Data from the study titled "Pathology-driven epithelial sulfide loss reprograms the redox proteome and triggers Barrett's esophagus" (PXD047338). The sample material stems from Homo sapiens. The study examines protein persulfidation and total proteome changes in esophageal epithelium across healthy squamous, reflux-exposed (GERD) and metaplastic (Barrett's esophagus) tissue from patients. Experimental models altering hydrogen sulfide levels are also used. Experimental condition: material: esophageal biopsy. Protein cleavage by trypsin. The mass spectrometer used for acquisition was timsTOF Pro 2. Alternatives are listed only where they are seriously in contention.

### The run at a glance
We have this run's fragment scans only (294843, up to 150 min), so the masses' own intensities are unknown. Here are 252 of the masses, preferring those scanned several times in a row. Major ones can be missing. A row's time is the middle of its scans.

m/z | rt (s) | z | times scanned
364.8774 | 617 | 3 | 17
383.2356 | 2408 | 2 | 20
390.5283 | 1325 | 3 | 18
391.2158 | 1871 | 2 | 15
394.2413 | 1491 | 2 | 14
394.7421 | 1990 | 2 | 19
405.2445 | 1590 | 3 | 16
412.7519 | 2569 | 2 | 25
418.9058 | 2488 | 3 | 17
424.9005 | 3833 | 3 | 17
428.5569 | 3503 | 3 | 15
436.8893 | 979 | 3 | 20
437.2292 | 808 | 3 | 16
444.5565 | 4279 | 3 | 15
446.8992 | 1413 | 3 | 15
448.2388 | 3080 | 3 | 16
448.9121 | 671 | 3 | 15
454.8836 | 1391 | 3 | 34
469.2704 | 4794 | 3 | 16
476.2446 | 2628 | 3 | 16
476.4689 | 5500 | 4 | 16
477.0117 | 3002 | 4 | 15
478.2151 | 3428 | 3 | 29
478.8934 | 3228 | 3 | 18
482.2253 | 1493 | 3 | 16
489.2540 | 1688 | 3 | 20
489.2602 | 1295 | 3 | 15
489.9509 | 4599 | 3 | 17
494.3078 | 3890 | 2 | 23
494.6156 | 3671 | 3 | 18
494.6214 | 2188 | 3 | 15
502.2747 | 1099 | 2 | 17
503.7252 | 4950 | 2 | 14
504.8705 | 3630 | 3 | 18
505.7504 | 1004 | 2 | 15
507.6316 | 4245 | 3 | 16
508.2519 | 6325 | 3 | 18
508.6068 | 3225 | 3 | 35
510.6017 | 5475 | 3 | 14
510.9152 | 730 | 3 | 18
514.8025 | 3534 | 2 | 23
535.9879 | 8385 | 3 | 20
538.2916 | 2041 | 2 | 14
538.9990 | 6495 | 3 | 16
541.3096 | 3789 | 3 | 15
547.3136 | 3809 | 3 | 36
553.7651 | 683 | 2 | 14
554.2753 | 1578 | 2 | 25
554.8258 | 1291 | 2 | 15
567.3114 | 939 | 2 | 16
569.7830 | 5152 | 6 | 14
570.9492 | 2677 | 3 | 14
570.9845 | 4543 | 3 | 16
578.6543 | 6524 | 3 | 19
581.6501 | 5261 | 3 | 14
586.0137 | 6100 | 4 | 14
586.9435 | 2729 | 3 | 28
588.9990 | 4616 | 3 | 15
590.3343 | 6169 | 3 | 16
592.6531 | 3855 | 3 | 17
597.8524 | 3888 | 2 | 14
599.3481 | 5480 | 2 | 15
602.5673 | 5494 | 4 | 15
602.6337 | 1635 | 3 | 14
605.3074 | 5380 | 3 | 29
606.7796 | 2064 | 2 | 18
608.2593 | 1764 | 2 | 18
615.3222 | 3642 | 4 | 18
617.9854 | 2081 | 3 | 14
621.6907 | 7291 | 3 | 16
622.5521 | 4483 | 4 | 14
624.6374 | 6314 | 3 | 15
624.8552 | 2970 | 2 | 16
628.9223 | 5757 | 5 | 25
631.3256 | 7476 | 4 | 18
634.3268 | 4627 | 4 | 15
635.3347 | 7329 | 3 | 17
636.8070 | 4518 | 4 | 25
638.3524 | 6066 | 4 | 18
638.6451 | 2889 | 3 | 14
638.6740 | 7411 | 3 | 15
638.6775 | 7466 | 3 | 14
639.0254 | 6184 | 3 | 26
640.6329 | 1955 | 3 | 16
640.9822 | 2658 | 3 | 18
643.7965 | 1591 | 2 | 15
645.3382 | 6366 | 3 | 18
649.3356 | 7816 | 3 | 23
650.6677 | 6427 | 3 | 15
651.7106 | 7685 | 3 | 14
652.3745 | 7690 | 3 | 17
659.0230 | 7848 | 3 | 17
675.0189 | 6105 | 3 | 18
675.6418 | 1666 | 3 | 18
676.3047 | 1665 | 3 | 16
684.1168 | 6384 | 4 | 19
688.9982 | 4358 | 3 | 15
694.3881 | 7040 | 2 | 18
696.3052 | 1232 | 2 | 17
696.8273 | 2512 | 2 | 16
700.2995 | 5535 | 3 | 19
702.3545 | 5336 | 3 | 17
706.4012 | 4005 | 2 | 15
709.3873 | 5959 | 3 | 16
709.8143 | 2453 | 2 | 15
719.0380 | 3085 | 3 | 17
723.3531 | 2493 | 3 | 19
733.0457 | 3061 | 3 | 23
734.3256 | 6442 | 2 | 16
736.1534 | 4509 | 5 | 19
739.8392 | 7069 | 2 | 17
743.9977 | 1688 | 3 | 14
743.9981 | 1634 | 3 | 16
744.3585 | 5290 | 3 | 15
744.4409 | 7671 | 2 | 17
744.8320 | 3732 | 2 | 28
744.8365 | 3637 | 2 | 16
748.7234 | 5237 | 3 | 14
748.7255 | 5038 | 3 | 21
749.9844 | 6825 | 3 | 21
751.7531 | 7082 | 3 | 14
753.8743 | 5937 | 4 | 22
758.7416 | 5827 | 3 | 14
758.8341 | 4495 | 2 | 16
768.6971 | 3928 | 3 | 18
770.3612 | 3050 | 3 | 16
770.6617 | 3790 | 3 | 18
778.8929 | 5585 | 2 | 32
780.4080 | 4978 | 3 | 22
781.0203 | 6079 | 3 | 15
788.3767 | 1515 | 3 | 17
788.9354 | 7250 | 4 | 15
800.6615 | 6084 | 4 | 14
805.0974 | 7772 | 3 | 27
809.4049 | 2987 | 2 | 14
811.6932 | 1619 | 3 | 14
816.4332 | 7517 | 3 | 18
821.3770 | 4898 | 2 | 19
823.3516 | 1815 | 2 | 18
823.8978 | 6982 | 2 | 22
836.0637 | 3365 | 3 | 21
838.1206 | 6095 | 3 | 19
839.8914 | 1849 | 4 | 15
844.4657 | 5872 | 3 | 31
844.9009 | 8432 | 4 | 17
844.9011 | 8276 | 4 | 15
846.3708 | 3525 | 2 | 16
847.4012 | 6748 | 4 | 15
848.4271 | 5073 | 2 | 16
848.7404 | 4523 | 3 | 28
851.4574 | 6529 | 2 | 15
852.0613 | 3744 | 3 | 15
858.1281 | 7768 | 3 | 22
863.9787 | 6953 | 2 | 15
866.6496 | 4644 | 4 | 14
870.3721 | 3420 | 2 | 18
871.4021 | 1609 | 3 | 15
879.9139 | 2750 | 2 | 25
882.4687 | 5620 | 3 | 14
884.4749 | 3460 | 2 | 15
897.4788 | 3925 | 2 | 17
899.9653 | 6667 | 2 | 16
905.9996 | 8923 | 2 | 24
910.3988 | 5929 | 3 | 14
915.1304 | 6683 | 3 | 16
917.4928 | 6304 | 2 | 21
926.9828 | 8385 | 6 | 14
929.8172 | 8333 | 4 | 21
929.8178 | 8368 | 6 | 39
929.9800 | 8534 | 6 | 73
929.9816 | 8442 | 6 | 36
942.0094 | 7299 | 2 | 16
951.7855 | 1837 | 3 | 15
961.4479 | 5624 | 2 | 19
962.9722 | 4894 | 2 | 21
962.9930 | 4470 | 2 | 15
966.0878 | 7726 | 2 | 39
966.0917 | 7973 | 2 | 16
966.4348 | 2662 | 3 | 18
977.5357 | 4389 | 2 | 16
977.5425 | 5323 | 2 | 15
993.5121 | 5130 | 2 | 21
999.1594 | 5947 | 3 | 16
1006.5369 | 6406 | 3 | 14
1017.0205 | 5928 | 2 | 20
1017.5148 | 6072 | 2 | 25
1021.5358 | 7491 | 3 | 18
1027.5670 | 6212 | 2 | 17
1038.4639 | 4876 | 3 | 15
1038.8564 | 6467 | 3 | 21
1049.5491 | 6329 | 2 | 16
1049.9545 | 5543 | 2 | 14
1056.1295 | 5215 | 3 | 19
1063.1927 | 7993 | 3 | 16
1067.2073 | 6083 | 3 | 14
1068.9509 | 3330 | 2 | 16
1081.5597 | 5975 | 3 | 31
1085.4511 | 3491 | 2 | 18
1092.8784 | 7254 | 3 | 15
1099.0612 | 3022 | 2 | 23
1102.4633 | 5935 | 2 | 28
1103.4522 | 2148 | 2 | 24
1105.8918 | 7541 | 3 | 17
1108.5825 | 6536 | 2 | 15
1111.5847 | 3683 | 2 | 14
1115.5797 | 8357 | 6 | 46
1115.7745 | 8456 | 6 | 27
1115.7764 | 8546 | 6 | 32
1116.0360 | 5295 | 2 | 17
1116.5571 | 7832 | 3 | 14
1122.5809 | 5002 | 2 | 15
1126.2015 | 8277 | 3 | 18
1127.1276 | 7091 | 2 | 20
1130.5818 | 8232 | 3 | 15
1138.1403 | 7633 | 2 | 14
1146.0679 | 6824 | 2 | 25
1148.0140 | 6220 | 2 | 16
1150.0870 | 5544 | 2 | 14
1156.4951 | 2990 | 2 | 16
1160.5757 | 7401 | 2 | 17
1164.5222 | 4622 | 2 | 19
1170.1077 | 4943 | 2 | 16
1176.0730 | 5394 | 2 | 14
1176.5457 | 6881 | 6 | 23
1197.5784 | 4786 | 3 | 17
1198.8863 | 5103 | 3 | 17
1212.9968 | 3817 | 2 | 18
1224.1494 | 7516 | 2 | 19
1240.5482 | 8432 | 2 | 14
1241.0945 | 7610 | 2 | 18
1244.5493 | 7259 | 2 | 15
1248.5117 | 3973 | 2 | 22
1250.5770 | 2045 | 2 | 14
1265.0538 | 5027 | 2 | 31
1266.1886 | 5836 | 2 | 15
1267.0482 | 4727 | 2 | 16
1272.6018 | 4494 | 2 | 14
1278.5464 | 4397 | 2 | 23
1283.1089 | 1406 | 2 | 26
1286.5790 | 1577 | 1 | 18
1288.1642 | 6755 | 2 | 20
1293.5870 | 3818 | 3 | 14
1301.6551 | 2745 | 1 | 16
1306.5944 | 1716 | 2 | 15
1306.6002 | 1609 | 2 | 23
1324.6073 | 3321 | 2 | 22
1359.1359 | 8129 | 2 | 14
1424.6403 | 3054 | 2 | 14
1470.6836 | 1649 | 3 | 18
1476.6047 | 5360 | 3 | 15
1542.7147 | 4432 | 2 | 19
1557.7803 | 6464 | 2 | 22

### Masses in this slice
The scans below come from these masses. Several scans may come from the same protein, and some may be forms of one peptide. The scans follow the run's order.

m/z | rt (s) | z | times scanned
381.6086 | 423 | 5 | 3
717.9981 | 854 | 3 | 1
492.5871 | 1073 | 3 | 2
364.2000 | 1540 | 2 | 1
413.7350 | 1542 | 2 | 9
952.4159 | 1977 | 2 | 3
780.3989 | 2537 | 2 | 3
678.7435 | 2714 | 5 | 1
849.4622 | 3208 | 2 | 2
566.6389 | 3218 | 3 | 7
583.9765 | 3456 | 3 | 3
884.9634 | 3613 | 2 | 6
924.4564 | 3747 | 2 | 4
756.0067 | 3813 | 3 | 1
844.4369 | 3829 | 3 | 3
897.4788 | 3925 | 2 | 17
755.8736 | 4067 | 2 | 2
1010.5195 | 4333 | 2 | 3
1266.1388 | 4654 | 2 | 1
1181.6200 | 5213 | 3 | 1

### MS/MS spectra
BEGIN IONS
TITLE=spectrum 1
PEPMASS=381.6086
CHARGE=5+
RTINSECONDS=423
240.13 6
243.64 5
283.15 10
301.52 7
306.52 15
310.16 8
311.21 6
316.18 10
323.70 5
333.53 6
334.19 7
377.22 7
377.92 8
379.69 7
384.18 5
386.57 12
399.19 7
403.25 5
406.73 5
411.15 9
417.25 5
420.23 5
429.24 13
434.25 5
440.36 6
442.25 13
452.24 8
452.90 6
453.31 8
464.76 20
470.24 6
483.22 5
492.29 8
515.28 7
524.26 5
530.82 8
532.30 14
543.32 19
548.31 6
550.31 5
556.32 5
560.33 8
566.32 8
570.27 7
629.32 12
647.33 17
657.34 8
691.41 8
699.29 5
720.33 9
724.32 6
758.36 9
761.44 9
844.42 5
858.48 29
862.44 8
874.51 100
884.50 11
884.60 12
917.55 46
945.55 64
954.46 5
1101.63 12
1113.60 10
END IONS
Candidate: RRPRPPNAPSQDGKEAK [0.90]
Annotation:
323.70 → b5-NH3^2
377.22 → b10^3
379.69 → y7-NH3^2
384.18 → internal APSQ
429.24 → b7-NH3^2
464.76 → b8-NH3^2
515.28 → y5-NH3
532.30 → y5
556.32 → b10-H2O^2
629.32 → y6-H2O
647.33 → y6
758.36 → y7-NH3
844.42 → y8-H2O
862.44 → y8
874.51 → b7
917.55 → a8
945.55 → b8

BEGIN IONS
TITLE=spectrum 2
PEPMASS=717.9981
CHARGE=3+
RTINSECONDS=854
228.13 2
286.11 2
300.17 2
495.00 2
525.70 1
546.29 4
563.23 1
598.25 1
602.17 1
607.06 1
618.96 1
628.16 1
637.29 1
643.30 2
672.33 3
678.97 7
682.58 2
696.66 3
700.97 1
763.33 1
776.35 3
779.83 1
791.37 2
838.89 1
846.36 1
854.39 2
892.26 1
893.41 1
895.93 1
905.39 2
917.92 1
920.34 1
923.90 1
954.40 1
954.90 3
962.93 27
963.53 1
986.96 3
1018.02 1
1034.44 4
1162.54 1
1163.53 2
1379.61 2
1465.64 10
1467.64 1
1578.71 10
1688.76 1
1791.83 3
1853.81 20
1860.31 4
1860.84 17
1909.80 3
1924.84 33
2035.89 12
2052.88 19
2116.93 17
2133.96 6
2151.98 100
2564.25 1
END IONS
Candidate: VQAM[Oxidation]QISSEKEEDDNEKR [0.99]
Annotation:
228.13 → b2
546.29 → y4
637.29 → y10-H2O^2
696.66 → p-CH4SO^3
776.35 → y6
905.39 → y7
954.40 → y16-NH3^2
962.93 → y16^2
1034.44 → y8
1162.54 → y9
1465.64 → y12
1578.71 → y13
1688.76 → y14-H2O
1853.81 → y15
1860.84 → y16-CH4SO
1924.84 → y16
2035.89 → y17-NH3
2052.88 → y17
2151.98 → p

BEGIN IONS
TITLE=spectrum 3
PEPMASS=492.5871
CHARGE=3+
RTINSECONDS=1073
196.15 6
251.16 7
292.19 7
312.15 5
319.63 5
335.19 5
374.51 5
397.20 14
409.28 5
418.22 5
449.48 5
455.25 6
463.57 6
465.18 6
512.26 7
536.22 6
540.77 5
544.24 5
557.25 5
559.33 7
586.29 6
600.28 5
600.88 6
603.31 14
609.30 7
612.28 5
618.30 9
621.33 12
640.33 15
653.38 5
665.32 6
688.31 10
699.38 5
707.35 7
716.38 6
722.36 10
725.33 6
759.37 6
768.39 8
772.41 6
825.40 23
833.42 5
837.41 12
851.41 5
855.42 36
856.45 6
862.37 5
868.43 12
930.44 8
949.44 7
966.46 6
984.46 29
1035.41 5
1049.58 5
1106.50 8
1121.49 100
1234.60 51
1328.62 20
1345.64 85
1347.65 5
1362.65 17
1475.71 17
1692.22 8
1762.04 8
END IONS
Candidate: LQLHESQKDYSK [0.99]
Annotation:
312.15 → y5-NH3^2
374.51 → y9^3
397.20 → y3
609.30 → y10-NH3^2
621.33 → b5
640.33 → y5
665.32 → b11^2
768.39 → y6
837.41 → y7-H2O
855.42 → y7
966.46 → y8-H2O
984.46 → y8
1234.60 → y10
1345.64 → y11-NH3
1362.65 → y11

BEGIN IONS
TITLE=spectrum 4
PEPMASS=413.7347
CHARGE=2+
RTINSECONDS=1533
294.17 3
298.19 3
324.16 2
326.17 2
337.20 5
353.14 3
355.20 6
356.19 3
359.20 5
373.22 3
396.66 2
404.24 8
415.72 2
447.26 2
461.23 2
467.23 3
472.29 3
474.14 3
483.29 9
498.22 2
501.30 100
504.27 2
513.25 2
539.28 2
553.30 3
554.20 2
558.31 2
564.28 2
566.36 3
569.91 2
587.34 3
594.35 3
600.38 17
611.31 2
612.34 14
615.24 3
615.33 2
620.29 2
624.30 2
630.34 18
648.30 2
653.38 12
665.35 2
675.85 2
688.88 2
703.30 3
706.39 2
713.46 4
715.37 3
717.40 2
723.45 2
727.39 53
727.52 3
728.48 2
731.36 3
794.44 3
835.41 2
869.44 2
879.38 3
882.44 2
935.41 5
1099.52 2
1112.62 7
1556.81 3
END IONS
Candidate: VPEPGSIK [0.99]
Annotation:
326.17 → b3
355.20 → y7-H2O^2
404.24 → y4
483.29 → y5-H2O
501.30 → y5
612.34 → y6-H2O
630.34 → y6
727.39 → y7

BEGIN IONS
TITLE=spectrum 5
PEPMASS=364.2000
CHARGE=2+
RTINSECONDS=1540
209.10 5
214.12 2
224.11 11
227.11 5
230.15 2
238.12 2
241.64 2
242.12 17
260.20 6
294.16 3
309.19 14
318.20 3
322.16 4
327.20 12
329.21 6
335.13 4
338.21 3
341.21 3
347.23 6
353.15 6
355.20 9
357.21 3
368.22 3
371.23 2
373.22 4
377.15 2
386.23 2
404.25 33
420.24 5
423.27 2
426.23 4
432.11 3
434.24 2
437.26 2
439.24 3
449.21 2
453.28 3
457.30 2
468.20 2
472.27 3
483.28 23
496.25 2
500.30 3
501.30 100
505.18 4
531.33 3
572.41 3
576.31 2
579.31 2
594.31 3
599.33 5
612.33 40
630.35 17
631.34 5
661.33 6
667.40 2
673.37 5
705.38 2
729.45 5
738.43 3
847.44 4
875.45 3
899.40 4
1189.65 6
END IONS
Against scan 4, the neutral mass is about 99.07 Da lighter. The peaks in common include that scan's y4, y5 and y6.
Candidate: PEPGSIK [0.98]
Annotation:
260.20 → y2
347.23 → y3
355.20 → p-H2O^2
404.25 → y4
468.20 → b5
483.28 → y5-H2O
501.30 → y5
612.33 → y6-H2O
630.35 → y6

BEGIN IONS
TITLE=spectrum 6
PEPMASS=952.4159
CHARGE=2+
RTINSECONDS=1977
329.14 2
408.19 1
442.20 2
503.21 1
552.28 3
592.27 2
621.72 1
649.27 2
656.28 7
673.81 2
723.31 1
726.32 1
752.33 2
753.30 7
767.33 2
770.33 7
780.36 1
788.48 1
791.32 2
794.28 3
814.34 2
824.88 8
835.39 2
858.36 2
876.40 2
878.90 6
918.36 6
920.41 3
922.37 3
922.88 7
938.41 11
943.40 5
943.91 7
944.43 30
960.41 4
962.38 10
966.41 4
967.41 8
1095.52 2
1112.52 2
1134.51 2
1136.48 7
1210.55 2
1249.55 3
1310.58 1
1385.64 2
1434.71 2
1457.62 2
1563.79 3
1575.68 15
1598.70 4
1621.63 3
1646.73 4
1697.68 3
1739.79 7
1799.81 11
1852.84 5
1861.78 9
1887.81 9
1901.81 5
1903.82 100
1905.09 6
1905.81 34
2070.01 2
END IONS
Candidate: not identified

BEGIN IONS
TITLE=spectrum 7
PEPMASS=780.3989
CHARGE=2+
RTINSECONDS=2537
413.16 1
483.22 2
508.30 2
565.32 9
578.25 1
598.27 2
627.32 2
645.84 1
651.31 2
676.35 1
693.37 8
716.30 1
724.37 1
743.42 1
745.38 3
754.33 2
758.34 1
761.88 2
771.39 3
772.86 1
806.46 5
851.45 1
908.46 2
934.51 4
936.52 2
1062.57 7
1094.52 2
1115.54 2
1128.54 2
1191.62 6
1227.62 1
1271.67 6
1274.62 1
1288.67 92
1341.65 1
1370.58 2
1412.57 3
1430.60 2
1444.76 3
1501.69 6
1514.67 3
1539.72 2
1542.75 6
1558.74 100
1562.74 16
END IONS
Candidate: DGVPEGAQLQGPVHR [0.99]
Annotation:
508.30 → y4
565.32 → y5
676.35 → y6-NH3
693.37 → y6
754.33 → b8
771.39 → p-H2O^2
806.46 → y7
934.51 → y8
1062.57 → y10
1191.62 → y11
1288.67 → y12
1444.76 → y14

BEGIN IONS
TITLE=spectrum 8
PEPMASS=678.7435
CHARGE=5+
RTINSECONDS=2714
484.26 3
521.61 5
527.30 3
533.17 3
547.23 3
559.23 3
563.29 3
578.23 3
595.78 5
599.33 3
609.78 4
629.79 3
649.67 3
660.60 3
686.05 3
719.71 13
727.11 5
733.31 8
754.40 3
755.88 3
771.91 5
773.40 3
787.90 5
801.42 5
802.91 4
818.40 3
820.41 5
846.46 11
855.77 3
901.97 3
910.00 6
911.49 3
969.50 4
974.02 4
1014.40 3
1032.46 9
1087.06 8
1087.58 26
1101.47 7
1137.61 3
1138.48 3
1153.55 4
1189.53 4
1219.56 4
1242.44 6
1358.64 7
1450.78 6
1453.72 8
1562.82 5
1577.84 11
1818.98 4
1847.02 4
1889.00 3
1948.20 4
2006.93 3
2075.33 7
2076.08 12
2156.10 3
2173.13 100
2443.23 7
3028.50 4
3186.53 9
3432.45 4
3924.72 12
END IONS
Candidate: NAGEIGEM[Oxidation]KDGVPEGAQLQGPVHRNPTYRPR [0.60]; alternatively anything else [0.40]
Annotation:
649.67 → y17^3
910.00 → y15^2
974.02 → y17^2
1087.06 → y19^2
1101.47 → b11-NH3
1153.55 → b12-CH4SO
1577.84 → y13
1818.98 → y15
2076.08 → y18
2156.10 → y19-NH3
2173.13 → y19
3186.53 → y29-H2O

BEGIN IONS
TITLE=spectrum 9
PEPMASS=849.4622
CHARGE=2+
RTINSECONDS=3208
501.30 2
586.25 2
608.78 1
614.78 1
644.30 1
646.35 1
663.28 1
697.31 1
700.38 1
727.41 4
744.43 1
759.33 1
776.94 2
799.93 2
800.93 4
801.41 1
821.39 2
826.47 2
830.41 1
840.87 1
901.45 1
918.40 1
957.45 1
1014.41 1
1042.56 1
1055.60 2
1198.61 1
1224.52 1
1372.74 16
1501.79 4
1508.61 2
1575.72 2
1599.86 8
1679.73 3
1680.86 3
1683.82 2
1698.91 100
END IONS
Relative to scan 4, the neutral mass is about 871.46 Da heavier. Shared peaks include scan 4's y5 and y7. Shifted by that mass: scan 4's y6 to 1501.79 (y14 here).
Candidate: VPEPGYTKVPEPGSIK [0.90]
Annotation:
501.30 → y5
727.41 → y7
799.93 → y15^2
826.47 → y8
1055.60 → y10
1372.74 → y13
1501.79 → y14

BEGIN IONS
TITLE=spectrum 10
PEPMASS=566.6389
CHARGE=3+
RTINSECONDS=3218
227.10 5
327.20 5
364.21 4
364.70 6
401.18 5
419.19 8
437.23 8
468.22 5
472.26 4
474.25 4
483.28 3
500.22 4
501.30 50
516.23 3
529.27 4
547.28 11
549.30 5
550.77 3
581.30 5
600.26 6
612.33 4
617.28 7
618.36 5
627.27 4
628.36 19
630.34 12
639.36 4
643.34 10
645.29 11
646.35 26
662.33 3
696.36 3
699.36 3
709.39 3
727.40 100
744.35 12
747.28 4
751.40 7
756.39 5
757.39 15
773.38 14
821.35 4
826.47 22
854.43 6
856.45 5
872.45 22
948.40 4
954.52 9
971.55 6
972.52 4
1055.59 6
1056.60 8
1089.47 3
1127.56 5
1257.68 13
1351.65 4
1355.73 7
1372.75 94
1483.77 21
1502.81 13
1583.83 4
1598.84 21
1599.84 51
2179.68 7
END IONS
The same neutral mass as scan 9, in a different charge state and at about the same time. The peaks in common include that scan's y5, y7, y8 and y13.
Candidate: VPEPGYTKVPEPGSIK [0.99]
Annotation:
227.10 → internal PE
364.21 → y7^2
419.19 → internal PGYT
501.30 → y5
547.28 → internal PGYTK
612.33 → y6-H2O
630.34 → y6
645.29 → internal PEPGYT
646.35 → internal PGYTKV
709.39 → y7-H2O
727.40 → y7
744.35 → b7
751.40 → y14^2
826.47 → y8
872.45 → b8
1257.68 → y12-H2O
1355.73 → y13-NH3
1372.75 → y13
1483.77 → y14-H2O
1598.84 → y15

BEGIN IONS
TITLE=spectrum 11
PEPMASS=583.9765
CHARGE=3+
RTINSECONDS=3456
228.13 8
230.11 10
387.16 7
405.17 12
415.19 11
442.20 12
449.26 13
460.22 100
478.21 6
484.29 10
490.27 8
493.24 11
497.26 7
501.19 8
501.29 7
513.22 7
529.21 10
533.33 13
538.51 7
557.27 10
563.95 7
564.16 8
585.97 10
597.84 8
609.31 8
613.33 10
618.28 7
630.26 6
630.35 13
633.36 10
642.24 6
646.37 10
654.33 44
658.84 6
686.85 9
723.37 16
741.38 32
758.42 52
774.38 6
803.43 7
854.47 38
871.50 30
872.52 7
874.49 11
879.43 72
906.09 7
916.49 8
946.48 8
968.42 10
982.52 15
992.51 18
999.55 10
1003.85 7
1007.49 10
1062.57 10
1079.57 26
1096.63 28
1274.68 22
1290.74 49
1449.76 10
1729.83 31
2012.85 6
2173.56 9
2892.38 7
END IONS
Candidate: QTFT[Dehydrated]PPPQLQQQQVK [0.70]; alternatively QT[Dehydrated]FTPPPQLQQQQVK [0.15]; alternatively anything else [0.15]
Positional isomers that this scan does not fully resolve.
Annotation for the leading candidate:
230.11 → b2
442.20 → b4-H2O
460.22 → b4
484.29 → y4-H2O
557.27 → b5
613.33 → y5-NH3
630.35 → y5
654.33 → b6
741.38 → y6-NH3
758.42 → y6
854.47 → y7-NH3
871.50 → y7
879.43 → b8
982.52 → y8-NH3
992.51 → b9
999.55 → y8
1079.57 → y9-NH3
1096.63 → y9
1290.74 → y11

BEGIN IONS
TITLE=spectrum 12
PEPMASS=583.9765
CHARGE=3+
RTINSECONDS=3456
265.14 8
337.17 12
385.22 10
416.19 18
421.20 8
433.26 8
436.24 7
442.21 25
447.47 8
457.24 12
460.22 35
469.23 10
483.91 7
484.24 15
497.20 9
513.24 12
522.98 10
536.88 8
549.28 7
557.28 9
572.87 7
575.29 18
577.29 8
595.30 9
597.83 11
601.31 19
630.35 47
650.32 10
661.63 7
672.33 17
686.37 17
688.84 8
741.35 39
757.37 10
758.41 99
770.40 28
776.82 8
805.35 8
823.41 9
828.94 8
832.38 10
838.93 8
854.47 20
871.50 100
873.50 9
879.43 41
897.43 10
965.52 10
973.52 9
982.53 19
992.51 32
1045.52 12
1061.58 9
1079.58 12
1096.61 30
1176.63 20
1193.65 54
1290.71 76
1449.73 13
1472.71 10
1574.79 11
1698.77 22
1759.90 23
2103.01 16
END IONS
Candidate: QT[Dehydrated]FTPPPQLQQQQVK [0.20]; alternatively QTFT[Dehydrated]PPPQLQQQQVK [0.20]; alternatively anything else [0.60]
Positional isomers that this scan does not fully resolve.
Annotation for the leading candidate:
442.21 → b4-H2O
460.22 → b4
630.35 → y5
758.41 → y6
854.47 → y7-NH3
871.50 → y7
879.43 → b8
982.53 → y8-NH3
992.51 → b9
1079.58 → y9-NH3
1096.61 → y9
1176.63 → y10-NH3
1193.65 → y10
1290.71 → y11

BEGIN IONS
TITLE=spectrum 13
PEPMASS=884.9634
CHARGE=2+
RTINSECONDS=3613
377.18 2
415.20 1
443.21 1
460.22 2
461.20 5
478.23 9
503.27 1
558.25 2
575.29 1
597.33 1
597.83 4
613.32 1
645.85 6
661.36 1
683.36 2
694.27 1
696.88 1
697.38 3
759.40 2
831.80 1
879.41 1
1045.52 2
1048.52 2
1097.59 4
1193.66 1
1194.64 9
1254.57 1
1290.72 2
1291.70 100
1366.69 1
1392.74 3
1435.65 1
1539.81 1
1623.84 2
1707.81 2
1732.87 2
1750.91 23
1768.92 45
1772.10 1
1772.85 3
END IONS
Candidate: QTFTPPPQLQQQ[Deamidated]QVK [0.40]; alternatively QTFTPPPQLQQQQ[Deamidated]VK [0.35]; alternatively QTFTPPPQLQ[Deamidated]QQQVK [0.15]; alternatively QTFTPPPQLQQ[Deamidated]QQVK [0.05]
Positional isomers that this scan does not fully resolve.
Annotation for the leading candidate:
377.18 → b3
460.22 → b4-H2O
461.20 → b4-NH3
478.23 → b4
503.27 → y4
558.25 → b5-NH3
597.83 → y10^2
696.88 → y12^2
759.40 → y6
1097.59 → y9
1194.64 → y10
1291.70 → y11
1392.74 → y12
1539.81 → y13
1623.84 → y14-NH3
1768.92 → p

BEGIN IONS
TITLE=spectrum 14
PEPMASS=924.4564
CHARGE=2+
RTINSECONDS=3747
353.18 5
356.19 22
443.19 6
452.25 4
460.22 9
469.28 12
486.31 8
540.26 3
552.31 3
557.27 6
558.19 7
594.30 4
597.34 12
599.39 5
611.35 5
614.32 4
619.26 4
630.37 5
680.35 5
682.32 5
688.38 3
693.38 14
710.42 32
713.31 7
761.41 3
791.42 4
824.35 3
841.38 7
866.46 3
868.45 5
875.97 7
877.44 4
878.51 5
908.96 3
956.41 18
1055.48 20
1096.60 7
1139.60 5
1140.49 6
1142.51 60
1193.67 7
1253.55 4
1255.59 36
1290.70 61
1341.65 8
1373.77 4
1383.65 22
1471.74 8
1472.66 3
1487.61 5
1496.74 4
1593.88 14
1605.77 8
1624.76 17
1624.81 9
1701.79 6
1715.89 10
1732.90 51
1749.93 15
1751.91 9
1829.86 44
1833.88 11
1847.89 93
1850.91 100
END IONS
Candidate: QTFT[Phospho]PPPQLQQQQVK [0.55]; alternatively QT[Phospho]FTPPPQLQQQQVK [0.05]; alternatively anything else [0.40]
Positional isomers that this scan does not fully resolve.
Annotation for the leading candidate:
460.22 → b4-H3PO4
557.27 → b5-H3PO4
558.19 → b4
597.34 → y10^2
630.37 → y5
1096.60 → y9
1193.67 → y10
1290.70 → y11
1373.77 → y12-H3PO4
1471.74 → y12
1701.79 → b14

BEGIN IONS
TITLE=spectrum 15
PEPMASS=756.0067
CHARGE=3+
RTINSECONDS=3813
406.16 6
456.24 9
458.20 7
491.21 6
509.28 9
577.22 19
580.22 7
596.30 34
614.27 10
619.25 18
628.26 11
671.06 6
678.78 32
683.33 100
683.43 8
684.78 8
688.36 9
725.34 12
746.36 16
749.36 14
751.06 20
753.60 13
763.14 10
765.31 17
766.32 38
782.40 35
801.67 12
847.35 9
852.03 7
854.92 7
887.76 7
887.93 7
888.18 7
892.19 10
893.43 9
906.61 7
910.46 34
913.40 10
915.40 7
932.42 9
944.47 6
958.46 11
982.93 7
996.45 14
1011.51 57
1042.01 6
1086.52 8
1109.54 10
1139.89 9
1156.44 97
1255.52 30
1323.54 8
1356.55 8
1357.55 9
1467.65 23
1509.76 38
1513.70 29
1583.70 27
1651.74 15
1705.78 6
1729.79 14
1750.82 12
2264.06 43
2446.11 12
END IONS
Candidate: M[Oxidation]DKN[Deamidated]ASTFEDVTQVSSAYQK [0.95]
Annotation:
491.21 → internal FEDV
509.28 → y4
577.22 → b5
596.30 → y5
619.25 → b11-H2O^2
628.26 → b11^2
678.78 → b12^2
683.33 → y6
765.31 → b7
782.40 → y7
893.43 → y8-NH3
910.46 → y8
996.45 → b18^2
1011.51 → y9
1156.44 → b10
1255.52 → b11
1356.55 → b12
1357.55 → b12 13C
1583.70 → b14

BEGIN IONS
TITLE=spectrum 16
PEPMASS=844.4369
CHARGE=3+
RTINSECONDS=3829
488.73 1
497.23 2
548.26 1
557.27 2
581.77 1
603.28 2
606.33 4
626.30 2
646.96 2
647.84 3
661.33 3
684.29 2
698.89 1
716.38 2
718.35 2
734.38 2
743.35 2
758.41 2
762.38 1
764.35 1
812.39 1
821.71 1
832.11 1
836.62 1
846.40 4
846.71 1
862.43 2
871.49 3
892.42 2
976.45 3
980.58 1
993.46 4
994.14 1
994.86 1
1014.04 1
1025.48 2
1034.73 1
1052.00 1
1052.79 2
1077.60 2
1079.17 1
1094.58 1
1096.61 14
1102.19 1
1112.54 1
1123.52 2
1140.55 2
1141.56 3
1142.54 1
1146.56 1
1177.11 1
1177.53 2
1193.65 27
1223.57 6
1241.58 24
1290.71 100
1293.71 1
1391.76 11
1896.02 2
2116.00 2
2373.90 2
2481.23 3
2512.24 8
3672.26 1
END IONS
Candidate: [Acetyl]-SSYQQKQTFTPPPQLQQQQVK [0.99]
Annotation:
488.73 → b8-NH3^2
497.23 → b8^2
718.35 → b12^2
758.41 → y6
764.35 → b6
871.49 → y7
892.42 → b7
976.45 → b8-NH3
993.46 → b8
1096.61 → y9
1112.54 → a9
1123.52 → b9-NH3
1140.55 → b9
1141.56 → b9 13C
1193.65 → y10
1223.57 → b10-H2O
1241.58 → b10
1290.71 → y11
1391.76 → y12
1896.02 → y16

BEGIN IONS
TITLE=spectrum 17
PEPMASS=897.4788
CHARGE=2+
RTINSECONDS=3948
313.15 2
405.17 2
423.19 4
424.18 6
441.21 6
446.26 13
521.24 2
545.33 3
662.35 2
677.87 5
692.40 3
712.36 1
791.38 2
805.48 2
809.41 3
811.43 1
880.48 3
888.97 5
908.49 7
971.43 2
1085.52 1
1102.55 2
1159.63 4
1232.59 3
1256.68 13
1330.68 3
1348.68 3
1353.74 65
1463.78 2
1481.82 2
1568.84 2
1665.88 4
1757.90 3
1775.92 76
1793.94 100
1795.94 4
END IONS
Candidate: QPSQPPPQEIFVPTTK [0.99]
Annotation:
313.15 → b3
423.19 → b4-H2O
424.18 → b4-NH3
441.21 → b4
446.26 → y4
521.24 → b5-NH3
545.33 → y5
662.35 → internal PPPQEI
692.40 → y6
712.36 → internal PPQEIF
805.48 → y7
888.97 → p-NH3^2
1085.52 → b10-NH3
1102.55 → b10
1159.63 → y10
1232.59 → b11-NH3
1256.68 → y11
1330.68 → b12-H2O
1348.68 → b12
1353.74 → y12
1463.78 → y13-H2O
1481.82 → y13
1568.84 → y14
1665.88 → y15
1793.94 → p

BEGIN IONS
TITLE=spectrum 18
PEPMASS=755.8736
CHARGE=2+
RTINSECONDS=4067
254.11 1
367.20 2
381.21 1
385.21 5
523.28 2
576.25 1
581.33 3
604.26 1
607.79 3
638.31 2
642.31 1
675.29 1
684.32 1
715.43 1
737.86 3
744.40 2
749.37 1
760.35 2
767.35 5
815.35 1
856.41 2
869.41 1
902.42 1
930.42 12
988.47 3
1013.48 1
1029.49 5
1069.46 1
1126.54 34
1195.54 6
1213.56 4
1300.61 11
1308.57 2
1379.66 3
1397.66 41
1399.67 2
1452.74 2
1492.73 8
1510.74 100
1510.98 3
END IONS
Candidate: LPSSPVYEDAASFK [0.99]
Annotation:
367.20 → b4-H2O
381.21 → y3
385.21 → b4
523.28 → y5
581.33 → b6
604.26 → internal PVYED
638.31 → y6
744.40 → b7
767.35 → y7
930.42 → y8
988.47 → b9
1029.49 → y9
1126.54 → y10
1195.54 → y11-H2O
1213.56 → y11
1300.61 → y12
1379.66 → y13-H2O
1397.66 → y13
1510.74 → p

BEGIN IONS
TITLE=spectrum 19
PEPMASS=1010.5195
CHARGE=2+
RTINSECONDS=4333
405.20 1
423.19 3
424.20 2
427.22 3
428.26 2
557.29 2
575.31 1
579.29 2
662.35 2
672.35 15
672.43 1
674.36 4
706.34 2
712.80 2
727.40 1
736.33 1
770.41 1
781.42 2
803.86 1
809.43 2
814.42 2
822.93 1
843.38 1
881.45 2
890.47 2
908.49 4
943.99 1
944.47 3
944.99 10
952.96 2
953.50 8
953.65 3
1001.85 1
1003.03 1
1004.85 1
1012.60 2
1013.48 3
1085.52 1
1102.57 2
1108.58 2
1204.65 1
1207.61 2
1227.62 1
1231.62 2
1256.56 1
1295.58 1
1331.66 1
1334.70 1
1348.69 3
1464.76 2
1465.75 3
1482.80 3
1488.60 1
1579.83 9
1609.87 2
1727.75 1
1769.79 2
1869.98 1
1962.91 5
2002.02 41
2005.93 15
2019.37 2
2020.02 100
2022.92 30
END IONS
Against scan 17, this peptide measures about 226.08 Da heavier. Shared peaks include scan 17's b10 and b12. Moved by the same mass: scan 17's y4 to 672.35 (y6 here), y12 to 1579.83 (y14 here).
Candidate: QPSQPPPQEIFVPTTKEP [0.85]; alternatively anything else [0.15]
Annotation:
423.19 → b4-H2O
557.29 → y5-H2O
575.31 → y5
672.35 → y6
781.42 → y14-H2O^2
943.99 → b17-H2O^2
944.47 → b17-NH3^2
1085.52 → b10-NH3
1102.57 → b10
1231.62 → b11-H2O
1331.66 → b12-NH3
1348.69 → b12
1464.76 → y13-H2O
1465.75 → y13-NH3
1482.80 → y13
1579.83 → y14

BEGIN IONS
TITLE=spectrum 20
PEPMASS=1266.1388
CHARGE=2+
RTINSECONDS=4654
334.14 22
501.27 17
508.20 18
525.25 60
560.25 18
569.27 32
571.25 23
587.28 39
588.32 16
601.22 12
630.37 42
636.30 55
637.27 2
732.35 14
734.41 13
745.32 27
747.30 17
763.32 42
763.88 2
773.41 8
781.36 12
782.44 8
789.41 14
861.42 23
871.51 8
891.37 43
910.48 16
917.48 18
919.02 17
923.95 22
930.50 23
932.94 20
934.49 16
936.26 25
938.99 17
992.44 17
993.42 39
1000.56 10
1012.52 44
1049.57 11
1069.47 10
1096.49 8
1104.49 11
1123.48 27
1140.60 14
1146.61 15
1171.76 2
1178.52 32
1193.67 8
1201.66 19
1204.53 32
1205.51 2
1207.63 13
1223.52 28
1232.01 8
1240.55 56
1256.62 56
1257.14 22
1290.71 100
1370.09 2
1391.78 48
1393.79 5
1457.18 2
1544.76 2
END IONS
Same neutral mass as scan 16, in a different charge state, but 14 min later. Shared peaks include scan 16's y10, y11 and y12.
Candidate: [Acetyl]-SSYQQKQTFTPPPQLQQQQVK [0.55]; alternatively LDLIAQQM[Oxidation]MPEVRGALFGANANR [0.15]; alternatively anything else [0.30]
Different peptides fit this precursor.
Annotation for the leading candidate:
508.20 → b4
630.37 → y5
871.51 → y7
1193.67 → y10
1201.66 → y20^2
1257.14 → p-H2O^2
1290.71 → y11
1391.78 → y12

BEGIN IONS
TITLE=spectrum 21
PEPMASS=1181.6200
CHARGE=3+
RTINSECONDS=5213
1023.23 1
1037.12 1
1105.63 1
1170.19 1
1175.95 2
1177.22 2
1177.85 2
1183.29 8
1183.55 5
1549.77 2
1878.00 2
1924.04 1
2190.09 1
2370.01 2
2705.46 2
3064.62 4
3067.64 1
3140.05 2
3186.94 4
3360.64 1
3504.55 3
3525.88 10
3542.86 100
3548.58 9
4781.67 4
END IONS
Candidate: QTFTPPPQLQQQQVKQPSQPPPQEIFVPTTK [0.60]; alternatively anything else [0.40]
Annotation:
1175.95 → p-NH3^3
1878.00 → b16
2190.09 → b19
3542.86 → p

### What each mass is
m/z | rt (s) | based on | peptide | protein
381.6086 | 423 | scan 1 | RRPRPPNAPSQDGKEAK | YBX3
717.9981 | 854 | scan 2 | VQAM[Oxidation]QISSEKEEDDNEKR | CDV3
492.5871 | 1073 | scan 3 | LQLHESQKDYSK | a variant or close relative of CTTN
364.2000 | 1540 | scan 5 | PEPGSIK | SPRR3
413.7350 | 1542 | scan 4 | VPEPGSIK | SPRR3
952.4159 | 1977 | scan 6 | no label | -
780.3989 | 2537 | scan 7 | DGVPEGAQLQGPVHR | YBX3
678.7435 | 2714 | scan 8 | NAGEIGEM[Oxidation]KDGVPEGAQLQGPVHRNPTYRPR (uncertain) | a variant or close relative of YBX3, if the peptide is right
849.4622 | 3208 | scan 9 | VPEPGYTKVPEPGSIK | SPRR3
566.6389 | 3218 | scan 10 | VPEPGYTKVPEPGSIK | SPRR3
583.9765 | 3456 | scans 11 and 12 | QTFT[Dehydrated]PPPQLQQQQVK (site uncertain) | SPRR3
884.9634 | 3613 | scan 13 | QTFTPPPQLQQQ[Deamidated]QVK (site uncertain) | SPRR3
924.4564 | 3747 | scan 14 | QTFT[Phospho]PPPQLQQQQVK (uncertain) | SPRR3, if the peptide is right
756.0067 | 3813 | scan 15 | M[Oxidation]DKN[Deamidated]ASTFEDVTQVSSAYQK | CTTN
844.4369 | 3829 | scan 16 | [Acetyl]-SSYQQKQTFTPPPQLQQQQVK | SPRR3
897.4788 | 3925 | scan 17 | QPSQPPPQEIFVPTTK | SPRR3
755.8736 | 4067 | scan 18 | LPSSPVYEDAASFK | CTTN
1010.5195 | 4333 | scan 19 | QPSQPPPQEIFVPTTKEP | SPRR3
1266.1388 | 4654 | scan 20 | [Acetyl]-SSYQQKQTFTPPPQLQQQQVK (uncertain) | SPRR3, if the peptide is right
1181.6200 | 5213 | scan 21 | QTFTPPPQLQQQQVKQPSQPPPQEIFVPTTK (uncertain) | SPRR3, if the peptide is right

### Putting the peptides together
- Scans 1 and 7: 2 peptides of Y-box-binding protein 3 (YBX3, P16989). These scans cover residues 269-283 and 337-353 of its 372 residues. Scan 8 may belong here too.
- Scans 3, 15 and 18: 3 peptides of Src substrate cortactin (CTTN, Q14247) or of its close relatives.
- Scans 4, 5, 9, 10, 11, 13, 16, 17 and 19: 7 peptides of Small proline-rich protein 3 (SPRR3, Q9UBC9). These scans cover residues 2-40 and 101-116 of its 169 residues. Scans 12, 14, 20 and 21 may belong here too.